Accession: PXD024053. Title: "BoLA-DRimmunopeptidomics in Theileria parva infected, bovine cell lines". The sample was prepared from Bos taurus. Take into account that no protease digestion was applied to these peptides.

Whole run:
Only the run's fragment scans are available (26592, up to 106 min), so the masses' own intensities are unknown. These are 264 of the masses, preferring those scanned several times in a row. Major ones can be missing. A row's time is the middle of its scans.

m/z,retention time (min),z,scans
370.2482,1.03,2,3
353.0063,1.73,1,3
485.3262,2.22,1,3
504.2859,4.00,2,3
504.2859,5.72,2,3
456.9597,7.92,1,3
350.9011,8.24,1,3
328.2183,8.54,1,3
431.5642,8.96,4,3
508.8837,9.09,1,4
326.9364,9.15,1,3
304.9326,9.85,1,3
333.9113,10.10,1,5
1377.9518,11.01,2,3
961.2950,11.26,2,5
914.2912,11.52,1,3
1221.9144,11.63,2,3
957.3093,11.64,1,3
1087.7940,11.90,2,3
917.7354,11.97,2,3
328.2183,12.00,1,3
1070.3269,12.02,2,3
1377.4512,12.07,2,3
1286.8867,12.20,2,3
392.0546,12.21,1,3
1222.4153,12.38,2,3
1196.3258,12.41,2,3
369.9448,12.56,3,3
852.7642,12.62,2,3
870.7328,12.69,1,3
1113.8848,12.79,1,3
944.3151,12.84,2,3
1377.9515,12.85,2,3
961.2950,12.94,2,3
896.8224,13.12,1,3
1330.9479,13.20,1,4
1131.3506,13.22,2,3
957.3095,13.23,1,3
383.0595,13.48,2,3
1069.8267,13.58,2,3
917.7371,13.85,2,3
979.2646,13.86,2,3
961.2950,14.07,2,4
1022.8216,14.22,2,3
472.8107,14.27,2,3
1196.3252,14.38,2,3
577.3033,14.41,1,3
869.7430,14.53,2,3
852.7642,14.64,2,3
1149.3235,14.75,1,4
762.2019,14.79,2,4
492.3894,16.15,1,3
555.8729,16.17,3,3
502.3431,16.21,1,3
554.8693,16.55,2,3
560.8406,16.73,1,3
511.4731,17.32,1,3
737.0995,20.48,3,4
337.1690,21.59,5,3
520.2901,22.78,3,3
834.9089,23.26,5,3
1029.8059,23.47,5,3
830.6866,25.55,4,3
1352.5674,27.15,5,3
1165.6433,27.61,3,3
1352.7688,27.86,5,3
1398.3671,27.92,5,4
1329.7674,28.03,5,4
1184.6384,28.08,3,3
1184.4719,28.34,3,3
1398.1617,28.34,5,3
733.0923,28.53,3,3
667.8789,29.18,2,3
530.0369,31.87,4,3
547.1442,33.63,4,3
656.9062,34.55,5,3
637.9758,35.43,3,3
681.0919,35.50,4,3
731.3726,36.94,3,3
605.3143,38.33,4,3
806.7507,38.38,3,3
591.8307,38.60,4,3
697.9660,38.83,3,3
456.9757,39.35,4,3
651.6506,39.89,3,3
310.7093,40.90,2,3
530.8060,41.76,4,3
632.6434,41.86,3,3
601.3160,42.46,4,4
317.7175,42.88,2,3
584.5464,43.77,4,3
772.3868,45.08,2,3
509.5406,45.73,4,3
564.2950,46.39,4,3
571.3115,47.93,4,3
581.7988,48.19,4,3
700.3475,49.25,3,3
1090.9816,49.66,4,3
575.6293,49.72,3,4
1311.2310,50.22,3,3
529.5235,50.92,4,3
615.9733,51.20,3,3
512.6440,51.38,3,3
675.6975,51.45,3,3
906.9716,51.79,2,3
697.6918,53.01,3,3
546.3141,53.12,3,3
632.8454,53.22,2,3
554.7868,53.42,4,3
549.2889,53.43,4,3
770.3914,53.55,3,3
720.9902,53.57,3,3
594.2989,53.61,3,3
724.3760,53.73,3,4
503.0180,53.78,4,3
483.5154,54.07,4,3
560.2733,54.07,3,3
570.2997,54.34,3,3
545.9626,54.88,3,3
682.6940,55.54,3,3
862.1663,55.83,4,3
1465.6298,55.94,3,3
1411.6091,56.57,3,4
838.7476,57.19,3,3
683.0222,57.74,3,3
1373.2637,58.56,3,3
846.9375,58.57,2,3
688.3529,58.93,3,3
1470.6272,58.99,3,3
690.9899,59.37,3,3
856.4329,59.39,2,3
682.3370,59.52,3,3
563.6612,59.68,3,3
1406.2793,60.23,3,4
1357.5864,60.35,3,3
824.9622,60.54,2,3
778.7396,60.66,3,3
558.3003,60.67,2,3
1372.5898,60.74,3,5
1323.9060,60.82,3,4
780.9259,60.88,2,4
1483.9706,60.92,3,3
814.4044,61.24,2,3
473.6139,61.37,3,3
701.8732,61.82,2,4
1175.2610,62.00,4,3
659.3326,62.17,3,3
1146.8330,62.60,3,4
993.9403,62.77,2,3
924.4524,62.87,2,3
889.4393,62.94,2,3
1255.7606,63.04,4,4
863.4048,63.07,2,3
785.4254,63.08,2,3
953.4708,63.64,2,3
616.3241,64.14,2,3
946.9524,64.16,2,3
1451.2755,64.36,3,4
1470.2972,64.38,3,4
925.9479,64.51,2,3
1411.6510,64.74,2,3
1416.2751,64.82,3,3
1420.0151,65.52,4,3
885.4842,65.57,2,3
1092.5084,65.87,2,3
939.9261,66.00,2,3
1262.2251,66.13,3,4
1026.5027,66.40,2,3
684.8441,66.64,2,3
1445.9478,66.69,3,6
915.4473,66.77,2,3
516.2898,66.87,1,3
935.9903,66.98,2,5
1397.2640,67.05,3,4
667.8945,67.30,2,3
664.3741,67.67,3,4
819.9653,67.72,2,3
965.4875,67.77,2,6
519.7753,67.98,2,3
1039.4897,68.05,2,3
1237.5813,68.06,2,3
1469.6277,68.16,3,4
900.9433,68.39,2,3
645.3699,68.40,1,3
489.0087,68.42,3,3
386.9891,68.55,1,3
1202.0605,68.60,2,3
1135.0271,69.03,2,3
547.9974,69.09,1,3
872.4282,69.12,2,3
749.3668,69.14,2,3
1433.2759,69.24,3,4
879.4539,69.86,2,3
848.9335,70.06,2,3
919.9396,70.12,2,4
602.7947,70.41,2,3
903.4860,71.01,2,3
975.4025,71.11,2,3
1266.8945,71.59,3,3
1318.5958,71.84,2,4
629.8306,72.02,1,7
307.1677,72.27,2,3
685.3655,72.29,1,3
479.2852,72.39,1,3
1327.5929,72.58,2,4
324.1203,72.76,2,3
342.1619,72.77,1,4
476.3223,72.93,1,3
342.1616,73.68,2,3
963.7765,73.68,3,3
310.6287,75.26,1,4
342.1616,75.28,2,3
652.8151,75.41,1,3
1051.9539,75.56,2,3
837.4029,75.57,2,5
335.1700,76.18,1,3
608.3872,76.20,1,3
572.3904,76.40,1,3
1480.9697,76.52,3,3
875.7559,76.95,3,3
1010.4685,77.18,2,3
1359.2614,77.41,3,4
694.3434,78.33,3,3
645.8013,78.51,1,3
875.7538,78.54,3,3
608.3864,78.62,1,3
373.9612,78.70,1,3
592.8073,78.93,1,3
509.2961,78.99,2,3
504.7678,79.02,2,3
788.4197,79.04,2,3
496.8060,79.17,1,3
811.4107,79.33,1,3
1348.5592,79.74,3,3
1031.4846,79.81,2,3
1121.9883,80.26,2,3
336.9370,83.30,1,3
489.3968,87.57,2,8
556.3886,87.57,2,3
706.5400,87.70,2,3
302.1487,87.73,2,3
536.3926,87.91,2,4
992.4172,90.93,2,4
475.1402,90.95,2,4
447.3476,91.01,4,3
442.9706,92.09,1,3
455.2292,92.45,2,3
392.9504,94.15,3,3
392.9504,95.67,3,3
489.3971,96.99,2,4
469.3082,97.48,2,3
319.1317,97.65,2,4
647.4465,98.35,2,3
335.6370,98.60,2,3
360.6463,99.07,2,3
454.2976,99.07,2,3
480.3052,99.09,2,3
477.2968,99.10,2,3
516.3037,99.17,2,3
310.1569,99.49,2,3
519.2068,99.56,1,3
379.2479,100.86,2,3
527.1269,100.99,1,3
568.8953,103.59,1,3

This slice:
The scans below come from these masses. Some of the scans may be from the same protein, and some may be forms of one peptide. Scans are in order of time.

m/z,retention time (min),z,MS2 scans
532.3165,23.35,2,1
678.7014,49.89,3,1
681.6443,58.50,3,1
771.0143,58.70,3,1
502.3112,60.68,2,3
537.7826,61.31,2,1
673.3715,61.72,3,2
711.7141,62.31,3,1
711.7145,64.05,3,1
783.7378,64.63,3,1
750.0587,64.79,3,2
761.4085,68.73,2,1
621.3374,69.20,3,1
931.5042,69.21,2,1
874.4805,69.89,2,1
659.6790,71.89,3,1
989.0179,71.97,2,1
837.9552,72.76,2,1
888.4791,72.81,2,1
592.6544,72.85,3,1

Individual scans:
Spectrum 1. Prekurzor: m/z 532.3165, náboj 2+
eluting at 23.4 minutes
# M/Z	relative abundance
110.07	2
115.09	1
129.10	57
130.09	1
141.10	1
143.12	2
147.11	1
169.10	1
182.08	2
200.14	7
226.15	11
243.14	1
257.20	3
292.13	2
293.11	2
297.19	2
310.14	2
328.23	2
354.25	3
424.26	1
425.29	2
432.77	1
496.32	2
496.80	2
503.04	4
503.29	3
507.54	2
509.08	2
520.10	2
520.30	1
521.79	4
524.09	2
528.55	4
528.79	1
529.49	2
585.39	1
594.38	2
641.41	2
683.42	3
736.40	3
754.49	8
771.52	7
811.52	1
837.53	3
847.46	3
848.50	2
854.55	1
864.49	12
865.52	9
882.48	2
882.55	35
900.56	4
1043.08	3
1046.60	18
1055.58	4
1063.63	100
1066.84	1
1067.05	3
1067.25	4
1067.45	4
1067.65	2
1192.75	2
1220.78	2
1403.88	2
Interpreted peaks:
ion	m/z
y(1)	182.08
b(2)	200.14
y(2)-H2O	292.13
y(2)-NH3	293.11
y(2)	310.14
b(3)	328.23
b(8)-H2O²⁺	432.77
y(8)²⁺	496.80
b(6)	641.41
y(6)	736.40
b(7)	754.49
y(7)-NH3	847.46
a(8)	854.55
y(7)	864.49
b(8)-NH3	865.52
b(8)	882.55
p	1063.63
Candidate sequences:
1. AKKKANLQY	95%
Protein: 26S proteasome regulatory subunit 6A (PSMC3, A0AAA9S9R4)

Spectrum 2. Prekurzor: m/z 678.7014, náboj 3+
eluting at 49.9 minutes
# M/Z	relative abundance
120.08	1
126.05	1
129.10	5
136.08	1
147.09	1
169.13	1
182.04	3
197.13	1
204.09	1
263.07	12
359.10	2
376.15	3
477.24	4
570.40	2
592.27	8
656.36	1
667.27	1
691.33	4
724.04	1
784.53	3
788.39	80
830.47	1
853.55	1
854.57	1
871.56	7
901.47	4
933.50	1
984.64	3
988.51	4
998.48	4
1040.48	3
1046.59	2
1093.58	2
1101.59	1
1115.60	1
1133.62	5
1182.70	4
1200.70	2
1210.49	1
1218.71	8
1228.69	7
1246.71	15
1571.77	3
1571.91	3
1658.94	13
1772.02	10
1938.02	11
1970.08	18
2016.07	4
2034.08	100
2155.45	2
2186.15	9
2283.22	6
Interpreted peaks:
ion	m/z
PV-CO internal	169.13
PV internal	197.13
b(2)	263.07
b(3)	376.15
y(4)	477.24
y(5)	592.27
y(6)	691.33
y(7)	788.39
y(8)	901.47
b(8)	933.50
y(9)	988.51
b(9)	1046.59
y(10)	1101.59
b(10)	1133.62
b(11)-CH4SO	1182.70
a(11)	1218.71
b(11)-H2O	1228.69
b(11)	1246.71
y(14)	1571.91
y(15)	1658.94
y(16)	1772.02
p	2034.08
Candidate sequences:
1. DM(ox)ISTLKKISIPVDTSNR	99%
Protein: T-complex protein 1 subunit gamma (CCT3, Q3T0K2)

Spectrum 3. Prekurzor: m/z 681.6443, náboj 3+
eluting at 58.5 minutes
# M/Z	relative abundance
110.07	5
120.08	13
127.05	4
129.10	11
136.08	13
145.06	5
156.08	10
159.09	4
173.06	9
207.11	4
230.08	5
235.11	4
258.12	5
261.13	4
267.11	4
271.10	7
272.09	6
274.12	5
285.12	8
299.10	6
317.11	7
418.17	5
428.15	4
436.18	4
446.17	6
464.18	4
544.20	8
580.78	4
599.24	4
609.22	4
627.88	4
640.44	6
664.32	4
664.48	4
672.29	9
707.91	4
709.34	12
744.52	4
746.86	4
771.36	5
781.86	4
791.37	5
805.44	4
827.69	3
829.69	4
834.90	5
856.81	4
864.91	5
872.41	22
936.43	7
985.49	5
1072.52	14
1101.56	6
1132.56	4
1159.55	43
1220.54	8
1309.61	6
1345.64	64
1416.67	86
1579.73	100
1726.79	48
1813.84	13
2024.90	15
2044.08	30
Interpreted peaks:
ion	m/z
H immonium	110.07
F immonium	120.08
Y immonium	136.08
a(2)	145.06
y(1)	156.08
W immonium	159.09
b(2)	173.06
SF-CO internal	207.11
b(3)	230.08
SF internal	235.11
AW internal	258.12
y(2)-H2O	267.11
WS internal	274.12
y(2)	285.12
b(4)-H2O	299.10
b(4)	317.11
a(5)	436.18
b(5)-H2O	446.17
b(5)	464.18
y(5)	544.20
b(6)-H2O	609.22
y(12)-H2O²⁺	664.32
y(6)	672.29
y(7)	771.36
y(14)-NH3²⁺	781.86
y(8)	872.41
y(9)	985.49
y(10)	1072.52
y(11)	1159.55
y(12)	1345.64
y(13)	1416.67
y(14)	1579.73
y(15)	1726.79
y(16)	1813.84
Candidate sequences:
1. GDGSFYAWSSLTVKSGDEH	99%
Protein: IgG receptor FcRn large subunit p51 (FCGRT, F6R592)

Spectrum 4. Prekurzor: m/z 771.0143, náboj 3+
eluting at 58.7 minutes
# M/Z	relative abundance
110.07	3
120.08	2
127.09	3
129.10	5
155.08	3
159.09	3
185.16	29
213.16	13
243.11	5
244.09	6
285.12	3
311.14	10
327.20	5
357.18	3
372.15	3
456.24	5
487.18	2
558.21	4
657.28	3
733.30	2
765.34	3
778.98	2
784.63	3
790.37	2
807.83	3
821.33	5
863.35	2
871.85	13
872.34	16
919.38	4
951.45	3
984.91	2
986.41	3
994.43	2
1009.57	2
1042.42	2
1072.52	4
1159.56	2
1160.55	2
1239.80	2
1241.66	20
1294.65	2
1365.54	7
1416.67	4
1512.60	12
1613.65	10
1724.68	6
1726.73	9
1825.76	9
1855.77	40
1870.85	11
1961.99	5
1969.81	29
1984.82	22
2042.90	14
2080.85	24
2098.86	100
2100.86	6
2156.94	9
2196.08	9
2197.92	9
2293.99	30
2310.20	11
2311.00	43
Against scan 3, this peptide measures about 268.11 Da heavier. Recurring here: that scan's y(2), y(10), y(11) and y(13).
Interpreted peaks:
ion	m/z
H immonium	110.07
F immonium	120.08
a(2)	127.09
b(2)	155.08
W immonium	159.09
y(2)	285.12
p-NH3³⁺	765.34
y(14)²⁺	790.37
y(10)	1072.52
y(11)	1159.56
y(11) isotope	1160.55
y(13)	1416.67
y(17)	1870.85
y(19)	2042.90
y(20)	2156.94
Candidate sequences:
1. GPNGDGSFYAWSSLTVKSGDEH	90%
Protein: IgG receptor FcRn large subunit p51 (FCGRT, F6R592)

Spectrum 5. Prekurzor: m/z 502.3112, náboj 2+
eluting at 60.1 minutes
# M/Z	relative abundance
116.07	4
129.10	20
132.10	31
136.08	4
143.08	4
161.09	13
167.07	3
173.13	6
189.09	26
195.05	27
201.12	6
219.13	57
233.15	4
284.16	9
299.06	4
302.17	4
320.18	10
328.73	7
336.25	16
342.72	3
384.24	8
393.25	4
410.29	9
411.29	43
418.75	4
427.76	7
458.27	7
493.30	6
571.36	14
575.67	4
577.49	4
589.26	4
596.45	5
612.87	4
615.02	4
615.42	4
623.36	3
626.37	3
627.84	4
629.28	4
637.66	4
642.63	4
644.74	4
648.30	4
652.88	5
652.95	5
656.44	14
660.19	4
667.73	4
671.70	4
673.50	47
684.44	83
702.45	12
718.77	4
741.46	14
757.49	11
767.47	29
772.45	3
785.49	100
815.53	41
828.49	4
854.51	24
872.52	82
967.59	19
Interpreted peaks:
ion	m/z
y(1)	132.10
a(2)	161.09
b(2)	189.09
y(2)-H2O	201.12
y(2)	219.13
b(3)-H2O	284.16
b(3)	302.17
y(3)	320.18
b(6)²⁺	342.72
b(7)-H2O²⁺	384.24
b(7)²⁺	393.25
b(8)-H2O²⁺	427.76
b(4)	458.27
p-H2O²⁺	493.30
b(5)	571.36
a(6)	656.44
b(6)	684.44
y(6)	702.45
a(7)	757.49
b(7)-H2O	767.47
b(7)	785.49
y(7)	815.53
b(8)-H2O	854.51
b(8)	872.52
Candidate sequences:
1. STIRLLTSL	99%
Protein: T-complex protein 1 subunit gamma (CCT3, Q3T0K2)

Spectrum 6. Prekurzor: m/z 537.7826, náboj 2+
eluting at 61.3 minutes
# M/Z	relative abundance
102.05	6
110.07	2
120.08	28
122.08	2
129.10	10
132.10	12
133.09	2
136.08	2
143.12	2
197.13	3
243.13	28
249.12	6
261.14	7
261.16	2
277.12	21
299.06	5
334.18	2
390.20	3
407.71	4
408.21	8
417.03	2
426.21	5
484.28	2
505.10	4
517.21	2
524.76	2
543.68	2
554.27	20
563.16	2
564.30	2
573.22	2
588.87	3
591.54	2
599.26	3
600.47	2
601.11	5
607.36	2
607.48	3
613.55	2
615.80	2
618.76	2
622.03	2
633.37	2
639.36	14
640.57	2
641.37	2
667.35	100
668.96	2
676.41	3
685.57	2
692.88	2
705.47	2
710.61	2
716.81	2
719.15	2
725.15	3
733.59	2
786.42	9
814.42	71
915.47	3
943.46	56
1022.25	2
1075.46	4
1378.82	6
Interpreted peaks:
ion	m/z
E immonium	102.05
F immonium	120.08
y(1)	132.10
y(2)-H2O	243.13
FE-CO internal	249.12
y(2)	261.14
IF internal	261.16
FE internal	277.12
b(7)²⁺	334.18
y(3)-H2O	390.20
b(8)²⁺	407.71
y(3)	408.21
b(4)	426.21
b(6)	554.27
a(7)	639.36
b(7)	667.35
a(8)	786.42
b(8)	814.42
a(9)	915.47
b(9)	943.46
Candidate sequences:
1. RGPDGAIFEL	95%
Protein: Protoporphyrinogen oxidase (PPOX, P56602)

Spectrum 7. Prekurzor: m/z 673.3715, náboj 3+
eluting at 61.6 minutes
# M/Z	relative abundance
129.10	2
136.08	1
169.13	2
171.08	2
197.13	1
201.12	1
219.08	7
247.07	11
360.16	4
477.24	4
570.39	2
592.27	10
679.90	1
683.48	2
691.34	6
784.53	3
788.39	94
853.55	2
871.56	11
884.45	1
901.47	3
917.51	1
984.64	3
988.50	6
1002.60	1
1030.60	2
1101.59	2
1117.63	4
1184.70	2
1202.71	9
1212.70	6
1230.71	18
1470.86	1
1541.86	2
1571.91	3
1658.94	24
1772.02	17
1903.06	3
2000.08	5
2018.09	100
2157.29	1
Compared with scan 2, the neutral mass is about 15.99 Da lighter. The peaks in common include scan 2's y(6), y(7), y(8), y(9), y(10), y(14), y(15) and y(16). Shifted by that mass: that scan's b(2) to 247.07, b(3) to 360.16, b(8) to 917.51, b(9) to 1030.60, b(10) to 1117.63.
Interpreted peaks:
ion	m/z
PV-CO internal	169.13
PV internal	197.13
IS internal	201.12
a(2)	219.08
b(2)	247.07
b(3)	360.16
y(4)	477.24
y(5)	592.27
y(6)	691.34
y(7)	788.39
y(8)-NH3	884.45
y(8)	901.47
b(8)	917.51
y(9)	988.50
a(9)	1002.60
b(9)	1030.60
y(10)	1101.59
b(10)	1117.63
a(11)	1202.71
b(11)-H2O	1212.70
b(11)	1230.71
y(13)	1470.86
b(14)	1541.86
y(14)	1571.91
y(15)	1658.94
y(16)	1772.02
y(17)	1903.06
p	2018.09
Candidate sequences:
1. DMISTLKKISIPVDTSNR	99%
Protein: T-complex protein 1 subunit gamma (CCT3, Q3T0K2)

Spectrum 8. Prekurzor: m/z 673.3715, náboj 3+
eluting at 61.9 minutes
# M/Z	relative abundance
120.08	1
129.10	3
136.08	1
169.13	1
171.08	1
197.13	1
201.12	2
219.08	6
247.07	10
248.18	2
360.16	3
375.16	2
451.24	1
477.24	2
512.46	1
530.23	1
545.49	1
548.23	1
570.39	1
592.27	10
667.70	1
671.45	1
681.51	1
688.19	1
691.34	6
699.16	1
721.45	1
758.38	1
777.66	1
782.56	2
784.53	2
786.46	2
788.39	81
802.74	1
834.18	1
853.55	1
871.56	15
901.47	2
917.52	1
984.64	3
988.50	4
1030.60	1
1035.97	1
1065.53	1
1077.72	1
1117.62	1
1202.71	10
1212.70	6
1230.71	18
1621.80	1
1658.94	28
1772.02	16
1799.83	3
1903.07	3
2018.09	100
The same precursor as scan 7 and at about the same time. The peaks in common include scan 7's y(5), y(6), y(7), y(8), y(9), y(15), y(16) and y(17).
Interpreted peaks:
ion	m/z
PV-CO internal	169.13
PV internal	197.13
IS internal	201.12
a(2)	219.08
b(2)	247.07
b(3)	360.16
y(8)²⁺	451.24
y(4)	477.24
b(5)-H2O	530.23
y(5)	592.27
y(6)	691.34
y(14)²⁺	786.46
y(7)	788.39
y(8)	901.47
b(8)	917.52
y(9)	988.50
b(9)	1030.60
b(10)	1117.62
a(11)	1202.71
b(11)-H2O	1212.70
b(11)	1230.71
y(15)	1658.94
y(16)	1772.02
y(17)	1903.07
p	2018.09
Candidate sequences:
1. DMISTLKKISIPVDTSNR	99%
Protein: T-complex protein 1 subunit gamma (CCT3, Q3T0K2)

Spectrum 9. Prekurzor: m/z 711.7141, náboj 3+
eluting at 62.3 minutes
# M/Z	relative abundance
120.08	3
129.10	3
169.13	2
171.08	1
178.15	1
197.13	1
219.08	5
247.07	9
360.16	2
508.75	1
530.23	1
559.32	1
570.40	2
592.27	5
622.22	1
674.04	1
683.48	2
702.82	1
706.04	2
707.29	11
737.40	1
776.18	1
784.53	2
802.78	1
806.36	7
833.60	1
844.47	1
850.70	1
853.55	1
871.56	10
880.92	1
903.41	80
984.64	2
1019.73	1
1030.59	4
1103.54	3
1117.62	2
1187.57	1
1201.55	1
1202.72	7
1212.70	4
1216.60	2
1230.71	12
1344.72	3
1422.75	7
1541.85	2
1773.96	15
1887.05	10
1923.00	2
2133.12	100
Compared with scan 7, the neutral mass is about 115.03 Da heavier. Shared peaks include scan 7's b(2), b(3), b(9), b(10), b(11) and b(14). Moved by the same mass: scan 7's y(4) to 592.27 (y(5) here), y(5) to 707.29 (y(6) here), y(6) to 806.36 (y(7) here), y(7) to 903.41 (y(8) here), y(9) to 1103.54 (y(10) here).
Interpreted peaks:
ion	m/z
PV-CO internal	169.13
PV internal	197.13
a(2)	219.08
b(2)	247.07
b(3)	360.16
y(9)²⁺	508.75
b(5)-H2O	530.23
b(10)²⁺	559.32
y(5)	592.27
p-NH3³⁺	706.04
y(6)	707.29
y(7)	806.36
y(8)	903.41
b(9)	1030.59
y(10)	1103.54
b(10)	1117.62
a(11)	1202.72
b(11)-H2O	1212.70
y(11)	1216.60
b(11)	1230.71
b(14)	1541.85
y(16)	1773.96
y(17)	1887.05
p	2133.12
Candidate sequences:
1. DMISTLKKISIPVDTSNRD	99%
Protein: T-complex protein 1 subunit gamma (CCT3, Q3T0K2)

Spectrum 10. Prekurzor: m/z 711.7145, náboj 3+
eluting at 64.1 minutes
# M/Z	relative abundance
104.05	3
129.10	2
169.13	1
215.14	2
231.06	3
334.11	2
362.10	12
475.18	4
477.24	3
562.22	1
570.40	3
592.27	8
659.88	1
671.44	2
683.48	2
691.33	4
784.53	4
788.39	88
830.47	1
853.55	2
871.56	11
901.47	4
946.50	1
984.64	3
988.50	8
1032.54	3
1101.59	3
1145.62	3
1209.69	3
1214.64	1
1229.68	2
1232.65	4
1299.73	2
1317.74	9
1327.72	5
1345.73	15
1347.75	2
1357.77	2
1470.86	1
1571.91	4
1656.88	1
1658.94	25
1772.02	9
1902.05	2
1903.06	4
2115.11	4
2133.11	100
Against scan 7, this peptide measures about 115.03 Da heavier. Recurring here: that scan's y(8), y(9), y(10), y(13), y(14), y(15), y(16) and y(17). Moved by the same mass: scan 7's b(2) to 362.10 (b(3) here), b(3) to 475.18 (b(4) here), b(8) to 1032.54 (b(9) here), b(9) to 1145.62 (b(10) here), b(10) to 1232.65 (b(11) here).
Interpreted peaks:
ion	m/z
M immonium	104.05
TL internal	215.14
b(2)	231.06
a(3)	334.11
b(3)	362.10
b(4)	475.18
y(4)	477.24
b(5)	562.22
y(5)	592.27
y(6)	691.33
y(7)	788.39
y(8)	901.47
y(9)	988.50
b(9)	1032.54
y(10)	1101.59
b(10)	1145.62
b(11)-H2O	1214.64
y(11)	1229.68
b(11)	1232.65
a(12)	1317.74
b(12)-H2O	1327.72
b(12)	1345.73
y(12)	1357.77
y(13)	1470.86
y(14)	1571.91
b(15)	1656.88
y(15)	1658.94
y(16)	1772.02
y(17)	1903.06
p	2133.11
Candidate sequences:
1. DDMISTLKKISIPVDTSNR	99%
Protein: T-complex protein 1 subunit gamma (CCT3, Q3T0K2)

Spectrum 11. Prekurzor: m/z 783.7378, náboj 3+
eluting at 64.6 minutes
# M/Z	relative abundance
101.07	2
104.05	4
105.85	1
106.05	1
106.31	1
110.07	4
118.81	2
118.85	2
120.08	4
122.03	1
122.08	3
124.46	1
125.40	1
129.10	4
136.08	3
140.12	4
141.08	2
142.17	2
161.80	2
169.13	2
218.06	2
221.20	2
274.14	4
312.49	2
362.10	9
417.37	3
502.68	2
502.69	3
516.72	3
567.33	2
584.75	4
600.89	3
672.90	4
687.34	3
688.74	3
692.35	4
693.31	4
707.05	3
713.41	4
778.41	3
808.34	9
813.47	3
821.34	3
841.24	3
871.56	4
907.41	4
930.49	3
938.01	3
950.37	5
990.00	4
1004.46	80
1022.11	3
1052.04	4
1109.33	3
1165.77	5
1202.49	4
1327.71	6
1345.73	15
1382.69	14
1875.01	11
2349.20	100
Against scan 10, this peptide measures about 216.07 Da heavier. The peaks in common include scan 10's b(3) and b(12). Moved by the same mass: scan 10's y(4) to 693.31 (y(6) here), y(5) to 808.34 (y(7) here), y(6) to 907.41 (y(8) here), y(7) to 1004.46 (y(9) here), y(15) to 1875.01 (y(17) here).
Interpreted peaks:
ion	m/z
M immonium	104.05
b(3)	362.10
y(6)	693.31
y(19)³⁺	707.05
y(7)	808.34
y(8)	907.41
y(17)²⁺	938.01
y(9)	1004.46
b(12)-H2O	1327.71
b(12)	1345.73
y(17)	1875.01
p	2349.20
Candidate sequences:
1. DDMISTLKKISIPVDTSNRDT	90%
Protein: T-complex protein 1 subunit gamma (CCT3, Q3T0K2)

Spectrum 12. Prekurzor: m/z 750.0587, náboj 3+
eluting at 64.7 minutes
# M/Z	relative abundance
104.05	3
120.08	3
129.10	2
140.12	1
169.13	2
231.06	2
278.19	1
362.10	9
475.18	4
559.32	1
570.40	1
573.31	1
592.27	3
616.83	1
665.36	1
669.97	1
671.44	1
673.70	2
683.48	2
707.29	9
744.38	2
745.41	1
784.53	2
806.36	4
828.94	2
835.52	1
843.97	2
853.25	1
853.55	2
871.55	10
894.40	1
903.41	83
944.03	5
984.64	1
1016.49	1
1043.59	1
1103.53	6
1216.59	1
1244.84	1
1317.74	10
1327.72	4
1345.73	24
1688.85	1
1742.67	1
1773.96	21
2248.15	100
Against scan 11, this peptide measures about 101.04 Da lighter. The peaks in common include that scan's b(3) and b(12). Moved by the same mass: scan 11's y(6) to 592.27 (y(5) here), y(7) to 707.29 (y(6) here), y(8) to 806.36 (y(7) here), y(9) to 903.41 (y(8) here), y(17) to 1773.96 (y(16) here).
Interpreted peaks:
ion	m/z
M immonium	104.05
b(2)	231.06
b(3)	362.10
b(4)	475.18
b(10)²⁺	573.31
y(5)	592.27
b(11)²⁺	616.83
y(6)	707.29
p-NH3³⁺	744.38
y(7)	806.36
b(15)²⁺	828.94
y(15)²⁺	843.97
y(8)	903.41
y(17)²⁺	944.03
y(9)	1016.49
y(10)	1103.53
a(12)	1317.74
b(12)-H2O	1327.72
b(12)	1345.73
y(16)	1773.96
p	2248.15
Candidate sequences:
1. DDMISTLKKISIPVDTSNRD	99%
Protein: T-complex protein 1 subunit gamma (CCT3, Q3T0K2)

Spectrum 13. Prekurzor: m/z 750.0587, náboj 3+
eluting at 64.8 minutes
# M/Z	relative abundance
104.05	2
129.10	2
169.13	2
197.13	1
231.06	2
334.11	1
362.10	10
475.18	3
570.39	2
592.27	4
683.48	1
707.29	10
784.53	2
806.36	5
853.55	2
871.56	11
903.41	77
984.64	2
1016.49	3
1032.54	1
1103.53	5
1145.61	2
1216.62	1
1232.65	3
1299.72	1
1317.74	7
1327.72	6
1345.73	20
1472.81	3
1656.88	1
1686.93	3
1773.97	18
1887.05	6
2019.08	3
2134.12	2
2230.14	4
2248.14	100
The same precursor as scan 12 and at about the same time. Shared peaks include that scan's b(12), y(5), y(6), y(7), y(8), y(9), y(10) and y(16).
Interpreted peaks:
ion	m/z
M immonium	104.05
PV-CO internal	169.13
PV internal	197.13
b(2)	231.06
a(3)	334.11
b(3)	362.10
b(4)	475.18
y(5)	592.27
y(6)	707.29
y(7)	806.36
y(8)	903.41
y(9)	1016.49
b(9)	1032.54
y(10)	1103.53
b(10)	1145.61
y(11)	1216.62
b(11)	1232.65
a(12)	1317.74
b(12)-H2O	1327.72
b(12)	1345.73
y(13)	1472.81
b(15)	1656.88
y(15)	1686.93
y(16)	1773.97
y(17)	1887.05
p	2248.14
Candidate sequences:
1. DDMISTLKKISIPVDTSNRD	99%
Protein: T-complex protein 1 subunit gamma (CCT3, Q3T0K2)

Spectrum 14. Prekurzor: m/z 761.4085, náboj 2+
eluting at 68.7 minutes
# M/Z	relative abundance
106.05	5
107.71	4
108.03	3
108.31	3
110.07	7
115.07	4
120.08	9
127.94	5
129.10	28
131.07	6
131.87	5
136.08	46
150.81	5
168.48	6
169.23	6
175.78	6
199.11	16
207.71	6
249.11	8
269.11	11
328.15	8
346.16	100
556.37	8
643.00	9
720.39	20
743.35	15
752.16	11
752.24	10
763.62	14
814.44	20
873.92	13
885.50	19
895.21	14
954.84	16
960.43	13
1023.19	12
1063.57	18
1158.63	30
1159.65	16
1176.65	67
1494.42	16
Interpreted peaks:
ion	m/z
Y immonium	136.08
PT internal	199.11
y(2)	249.11
y(3)-H2O	328.15
y(3)	346.16
b(6)	720.39
b(9)	1063.57
b(10)-H2O	1158.63
b(10)	1176.65
Candidate sequences:
1. KDSYLILETLPTE	90%
Protein: 26S proteasome regulatory subunit 6A (PSMC3, A0AAA9S9R4)

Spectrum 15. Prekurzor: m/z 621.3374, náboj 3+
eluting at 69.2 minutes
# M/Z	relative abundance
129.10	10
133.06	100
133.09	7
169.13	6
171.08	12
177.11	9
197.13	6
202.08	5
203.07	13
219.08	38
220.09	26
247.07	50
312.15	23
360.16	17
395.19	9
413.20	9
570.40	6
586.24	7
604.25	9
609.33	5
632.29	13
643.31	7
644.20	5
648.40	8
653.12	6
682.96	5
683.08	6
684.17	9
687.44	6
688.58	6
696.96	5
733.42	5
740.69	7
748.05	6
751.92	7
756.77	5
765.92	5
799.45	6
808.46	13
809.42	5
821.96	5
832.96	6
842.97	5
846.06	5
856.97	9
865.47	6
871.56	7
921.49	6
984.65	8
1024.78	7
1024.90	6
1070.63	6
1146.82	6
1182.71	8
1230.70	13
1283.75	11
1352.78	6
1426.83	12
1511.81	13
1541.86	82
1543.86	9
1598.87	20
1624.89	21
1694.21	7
Against scan 7, this peptide measures about 156.10 Da lighter. Recurring here: that scan's b(2), b(3), b(11) and b(14). Shifted by that mass: scan 7's y(7) to 632.29 (y(6) here).
Interpreted peaks:
ion	m/z
y(1)	133.06
PV-CO internal	169.13
PV internal	197.13
y(2)-H2O	202.08
y(2)-NH3	203.07
a(2)	219.08
y(2)	220.09
b(2)	247.07
PVD internal	312.15
b(3)	360.16
PVDT internal	413.20
y(6)	632.29
b(6)-H2O	643.31
y(14)²⁺	751.92
y(15)-H2O²⁺	799.45
y(15)²⁺	808.46
b(15)²⁺	821.96
b(16)²⁺	865.47
b(11)	1230.70
b(13)	1426.83
b(14)	1541.86
b(15)-H2O	1624.89
Candidate sequences:
1. DMISTLKKISIPVDTSN	90%
Protein: T-complex protein 1 subunit gamma (CCT3, Q3T0K2)

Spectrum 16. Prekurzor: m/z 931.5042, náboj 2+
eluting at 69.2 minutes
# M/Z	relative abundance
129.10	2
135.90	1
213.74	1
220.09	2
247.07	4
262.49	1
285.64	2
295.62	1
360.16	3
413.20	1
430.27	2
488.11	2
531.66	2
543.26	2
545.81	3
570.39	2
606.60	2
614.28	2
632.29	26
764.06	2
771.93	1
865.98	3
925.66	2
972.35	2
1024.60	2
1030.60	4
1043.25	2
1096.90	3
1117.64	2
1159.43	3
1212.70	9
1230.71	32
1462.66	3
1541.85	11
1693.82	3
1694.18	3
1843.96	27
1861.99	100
Same neutral mass as scan 15, at another charge and at about the same time. Recurring here: that scan's b(2), b(3), b(11), b(14), y(2) and y(6).
Interpreted peaks:
ion	m/z
y(2)	220.09
b(2)	247.07
b(3)	360.16
PVDT internal	413.20
STLK internal	430.27
y(6)-H2O	614.28
y(6)	632.29
b(9)	1030.60
b(10)	1117.64
b(11)-H2O	1212.70
b(11)	1230.71
b(14)	1541.85
p	1861.99
Candidate sequences:
1. DMISTLKKISIPVDTSN	90%
Protein: T-complex protein 1 subunit gamma (CCT3, Q3T0K2)

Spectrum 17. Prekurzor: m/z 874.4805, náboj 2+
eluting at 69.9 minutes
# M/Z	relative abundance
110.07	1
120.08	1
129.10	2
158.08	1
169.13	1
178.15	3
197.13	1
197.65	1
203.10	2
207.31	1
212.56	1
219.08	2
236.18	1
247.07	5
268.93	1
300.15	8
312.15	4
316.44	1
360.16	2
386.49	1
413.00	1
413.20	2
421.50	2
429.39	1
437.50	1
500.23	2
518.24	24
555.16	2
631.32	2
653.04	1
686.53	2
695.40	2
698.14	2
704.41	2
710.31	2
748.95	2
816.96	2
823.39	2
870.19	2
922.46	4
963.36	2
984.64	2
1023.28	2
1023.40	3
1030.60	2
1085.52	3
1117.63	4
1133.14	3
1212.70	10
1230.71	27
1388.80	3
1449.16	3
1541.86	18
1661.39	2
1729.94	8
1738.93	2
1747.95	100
Relative to scan 15, this peptide measures about 114.04 Da lighter. Shared peaks include that scan's b(2), b(3), b(11) and b(14). Moved by the same mass: scan 15's y(6) to 518.24 (y(5) here).
Interpreted peaks:
ion	m/z
a(2)	219.08
b(2)	247.07
PVD internal	312.15
b(3)	360.16
PVDT internal	413.20
y(5)-H2O	500.23
y(5)	518.24
y(6)	631.32
y(15)²⁺	816.96
b(9)	1030.60
b(10)	1117.63
b(11)-H2O	1212.70
b(11)	1230.71
y(13)	1388.80
b(14)	1541.86
p	1747.95
Candidate sequences:
1. DMISTLKKISIPVDTS	90%
Protein: T-complex protein 1 subunit gamma (CCT3, Q3T0K2)
Likely co-fragmented peptide: DDGDNFYVIDRGTFD (2+), giving y(6) 710.31, y(7) 823.39, y(8) 922.46, y(9) 1085.52

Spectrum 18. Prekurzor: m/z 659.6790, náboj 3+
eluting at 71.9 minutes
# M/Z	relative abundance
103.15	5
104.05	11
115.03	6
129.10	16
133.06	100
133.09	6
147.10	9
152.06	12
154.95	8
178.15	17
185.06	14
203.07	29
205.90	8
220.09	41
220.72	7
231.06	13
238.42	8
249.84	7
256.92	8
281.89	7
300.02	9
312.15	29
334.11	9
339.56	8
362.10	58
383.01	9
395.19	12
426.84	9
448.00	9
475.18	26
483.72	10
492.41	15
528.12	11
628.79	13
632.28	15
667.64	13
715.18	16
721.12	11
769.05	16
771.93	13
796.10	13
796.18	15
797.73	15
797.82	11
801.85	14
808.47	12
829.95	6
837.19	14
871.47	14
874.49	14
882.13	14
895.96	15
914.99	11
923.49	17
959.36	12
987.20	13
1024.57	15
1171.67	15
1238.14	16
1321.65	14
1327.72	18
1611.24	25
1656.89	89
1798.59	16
Relative to scan 16, the neutral mass is about 115.02 Da heavier. Recurring here: scan 16's y(2) and y(6). Shifted by that mass: that scan's b(2) to 362.10 (b(3) here), b(3) to 475.18 (b(4) here), b(14) to 1656.89 (b(15) here).
Interpreted peaks:
ion	m/z
M immonium	104.05
y(1)	133.06
a(2)	203.07
y(2)	220.09
b(2)	231.06
PVD internal	312.15
a(3)	334.11
b(3)	362.10
b(4)	475.18
y(6)	632.28
y(15)²⁺	808.47
b(12)-H2O	1327.72
b(15)	1656.89
Candidate sequences:
1. DDMISTLKKISIPVDTSN	90%
Protein: T-complex protein 1 subunit gamma (CCT3, Q3T0K2)

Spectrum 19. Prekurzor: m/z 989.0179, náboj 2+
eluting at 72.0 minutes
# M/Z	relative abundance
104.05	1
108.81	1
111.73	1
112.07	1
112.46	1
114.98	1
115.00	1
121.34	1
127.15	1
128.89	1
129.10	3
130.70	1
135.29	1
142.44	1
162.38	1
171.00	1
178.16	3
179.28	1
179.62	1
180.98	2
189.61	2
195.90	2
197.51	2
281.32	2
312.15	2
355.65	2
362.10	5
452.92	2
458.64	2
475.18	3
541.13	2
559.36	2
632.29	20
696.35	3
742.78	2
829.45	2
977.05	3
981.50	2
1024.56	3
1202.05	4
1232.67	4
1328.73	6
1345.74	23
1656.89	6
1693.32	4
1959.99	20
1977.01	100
The same neutral mass as scan 18, at another charge and at about the same time. The peaks in common include that scan's b(3), b(4), b(15) and y(6).
Interpreted peaks:
ion	m/z
M immonium	104.05
PVD internal	312.15
b(3)	362.10
b(4)	475.18
y(6)	632.29
b(12)	1345.74
b(15)	1656.89
p	1977.01
Candidate sequences:
1. DDMISTLKKISIPVDTSN	90%
Protein: T-complex protein 1 subunit gamma (CCT3, Q3T0K2)

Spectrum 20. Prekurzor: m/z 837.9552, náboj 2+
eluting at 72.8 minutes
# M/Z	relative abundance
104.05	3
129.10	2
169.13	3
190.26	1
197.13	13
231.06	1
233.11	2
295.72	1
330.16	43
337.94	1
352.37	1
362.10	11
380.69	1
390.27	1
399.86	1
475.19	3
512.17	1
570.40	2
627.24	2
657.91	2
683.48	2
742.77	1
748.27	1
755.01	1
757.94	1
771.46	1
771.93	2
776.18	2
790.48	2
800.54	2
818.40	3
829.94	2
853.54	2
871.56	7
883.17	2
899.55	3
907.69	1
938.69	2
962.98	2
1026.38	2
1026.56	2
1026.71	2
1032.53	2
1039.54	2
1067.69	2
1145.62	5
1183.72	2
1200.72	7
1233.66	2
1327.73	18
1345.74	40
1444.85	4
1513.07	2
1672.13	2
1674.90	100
Compared with scan 18, this peptide measures about 302.12 Da lighter. Shared peaks include that scan's b(2), b(3) and b(4). Moved by the same mass: scan 18's y(6) to 330.16 (y(3) here).
Interpreted peaks:
ion	m/z
M immonium	104.05
PV-CO internal	169.13
PV internal	197.13
b(2)	231.06
y(2)	233.11
y(3)	330.16
b(3)	362.10
b(4)	475.19
y(7)	771.46
y(14)-NH3²⁺	771.93
y(8)	899.55
b(9)	1032.53
b(10)	1145.62
y(11)	1200.72
b(12)-H2O	1327.73
b(12)	1345.74
y(13)	1444.85
p	1674.90
Candidate sequences:
1. DDMISTLKKISIPVD	99%
Protein: T-complex protein 1 subunit gamma (CCT3, Q3T0K2)

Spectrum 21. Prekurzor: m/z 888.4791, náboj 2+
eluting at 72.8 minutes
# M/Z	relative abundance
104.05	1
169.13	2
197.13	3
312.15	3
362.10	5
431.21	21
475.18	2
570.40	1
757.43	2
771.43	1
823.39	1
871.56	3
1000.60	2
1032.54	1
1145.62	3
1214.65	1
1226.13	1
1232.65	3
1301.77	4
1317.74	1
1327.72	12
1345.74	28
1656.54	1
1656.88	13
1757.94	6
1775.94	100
Against scan 20, this peptide measures about 101.05 Da heavier. Shared peaks include scan 20's b(3), b(4), b(9), b(10) and b(12). Shifted by that mass: scan 20's y(3) to 431.21 (y(4) here), y(8) to 1000.60 (y(9) here), y(11) to 1301.77 (y(12) here).
Interpreted peaks:
ion	m/z
M immonium	104.05
PV-CO internal	169.13
PV internal	197.13
PVD internal	312.15
b(3)	362.10
y(4)	431.21
b(4)	475.18
b(14)²⁺	771.43
y(9)	1000.60
b(9)	1032.54
b(10)	1145.62
b(11)-H2O	1214.65
b(11)	1232.65
y(12)	1301.77
a(12)	1317.74
b(12)-H2O	1327.72
b(12)	1345.74
b(15)	1656.88
p	1775.94
Candidate sequences:
1. DDMISTLKKISIPVDT	99%
Protein: T-complex protein 1 subunit gamma (CCT3, Q3T0K2)

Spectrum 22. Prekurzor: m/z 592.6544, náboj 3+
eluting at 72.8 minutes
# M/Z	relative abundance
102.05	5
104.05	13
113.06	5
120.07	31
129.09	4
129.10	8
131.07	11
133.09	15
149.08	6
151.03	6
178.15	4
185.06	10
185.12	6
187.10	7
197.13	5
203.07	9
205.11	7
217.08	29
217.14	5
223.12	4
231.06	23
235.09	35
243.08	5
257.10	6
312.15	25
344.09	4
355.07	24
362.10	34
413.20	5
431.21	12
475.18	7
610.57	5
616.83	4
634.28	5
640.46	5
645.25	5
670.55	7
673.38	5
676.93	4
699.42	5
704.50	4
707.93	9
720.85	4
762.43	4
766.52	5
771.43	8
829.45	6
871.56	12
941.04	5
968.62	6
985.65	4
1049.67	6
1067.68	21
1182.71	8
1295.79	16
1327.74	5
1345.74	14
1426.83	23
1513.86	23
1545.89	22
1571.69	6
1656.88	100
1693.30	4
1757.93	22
The same neutral mass as scan 21, in a different charge state and at about the same time. The peaks in common include scan 21's b(3), b(4), b(12), b(14)²⁺, b(15) and y(4).
Interpreted peaks:
ion	m/z
y(1)-H2O	102.05
M immonium	104.05
y(1)	120.07
PV internal	197.13
a(2)	203.07
y(2)-H2O	217.08
b(2)	231.06
y(2)	235.09
PVD internal	312.15
b(3)-H2O	344.09
b(3)	362.10
y(4)-H2O	413.20
y(4)	431.21
b(4)	475.18
b(11)²⁺	616.83
b(6)-H2O	645.25
b(12)²⁺	673.38
y(13)²⁺	707.93
b(14)-H2O²⁺	762.43
b(14)²⁺	771.43
b(12)	1345.74
y(14)	1545.89
b(15)	1656.88
Candidate sequences:
1. DDMISTLKKISIPVDT	90%
Protein: T-complex protein 1 subunit gamma (CCT3, Q3T0K2)

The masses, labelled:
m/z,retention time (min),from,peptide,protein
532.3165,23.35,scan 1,AKKKANLQY,PSMC3
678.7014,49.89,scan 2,DM(ox)ISTLKKISIPVDTSNR,CCT3
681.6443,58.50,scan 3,GDGSFYAWSSLTVKSGDEH,FCGRT
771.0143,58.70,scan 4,GPNGDGSFYAWSSLTVKSGDEH,FCGRT
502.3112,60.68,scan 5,STIRLLTSL,CCT3
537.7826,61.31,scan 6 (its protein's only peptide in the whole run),RGPDGAIFEL,PPOX (rests on one peptide)
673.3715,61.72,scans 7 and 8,DMISTLKKISIPVDTSNR,CCT3
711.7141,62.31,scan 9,DMISTLKKISIPVDTSNRD,CCT3
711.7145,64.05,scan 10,DDMISTLKKISIPVDTSNR,CCT3
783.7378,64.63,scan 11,DDMISTLKKISIPVDTSNRDT,CCT3
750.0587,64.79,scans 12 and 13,DDMISTLKKISIPVDTSNRD,CCT3
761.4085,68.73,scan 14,KDSYLILETLPTE,PSMC3
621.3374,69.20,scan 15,DMISTLKKISIPVDTSN,CCT3
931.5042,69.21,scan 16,DMISTLKKISIPVDTSN,CCT3
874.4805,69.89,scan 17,DMISTLKKISIPVDTS,CCT3
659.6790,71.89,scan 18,DDMISTLKKISIPVDTSN,CCT3
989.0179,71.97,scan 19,DDMISTLKKISIPVDTSN,CCT3
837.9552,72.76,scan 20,DDMISTLKKISIPVD,CCT3
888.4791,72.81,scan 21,DDMISTLKKISIPVDT,CCT3
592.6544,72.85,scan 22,DDMISTLKKISIPVDT,CCT3

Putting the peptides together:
- Scans 1 and 14: 2 peptides of 26S proteasome regulatory subunit 6A (PSMC3, A0AAA9S9R4). These scans cover residues 164-176 and 438-446 of its 448 residues.
- Scans 2, 5, 7, 8, 9, 10, 11, 12, 13, 15, 16, 17, 18, 19, 20, 21 and 22: 11 peptides of T-complex protein 1 subunit gamma (CCT3, Q3T0K2). These scans cover residues 131-151 and 458-466 of its 545 residues.
- Scans 3 and 4: 2 peptides of IgG receptor FcRn large subunit p51 (FCGRT, F6R592). These scans cover residues 260-281 of its 365 residues.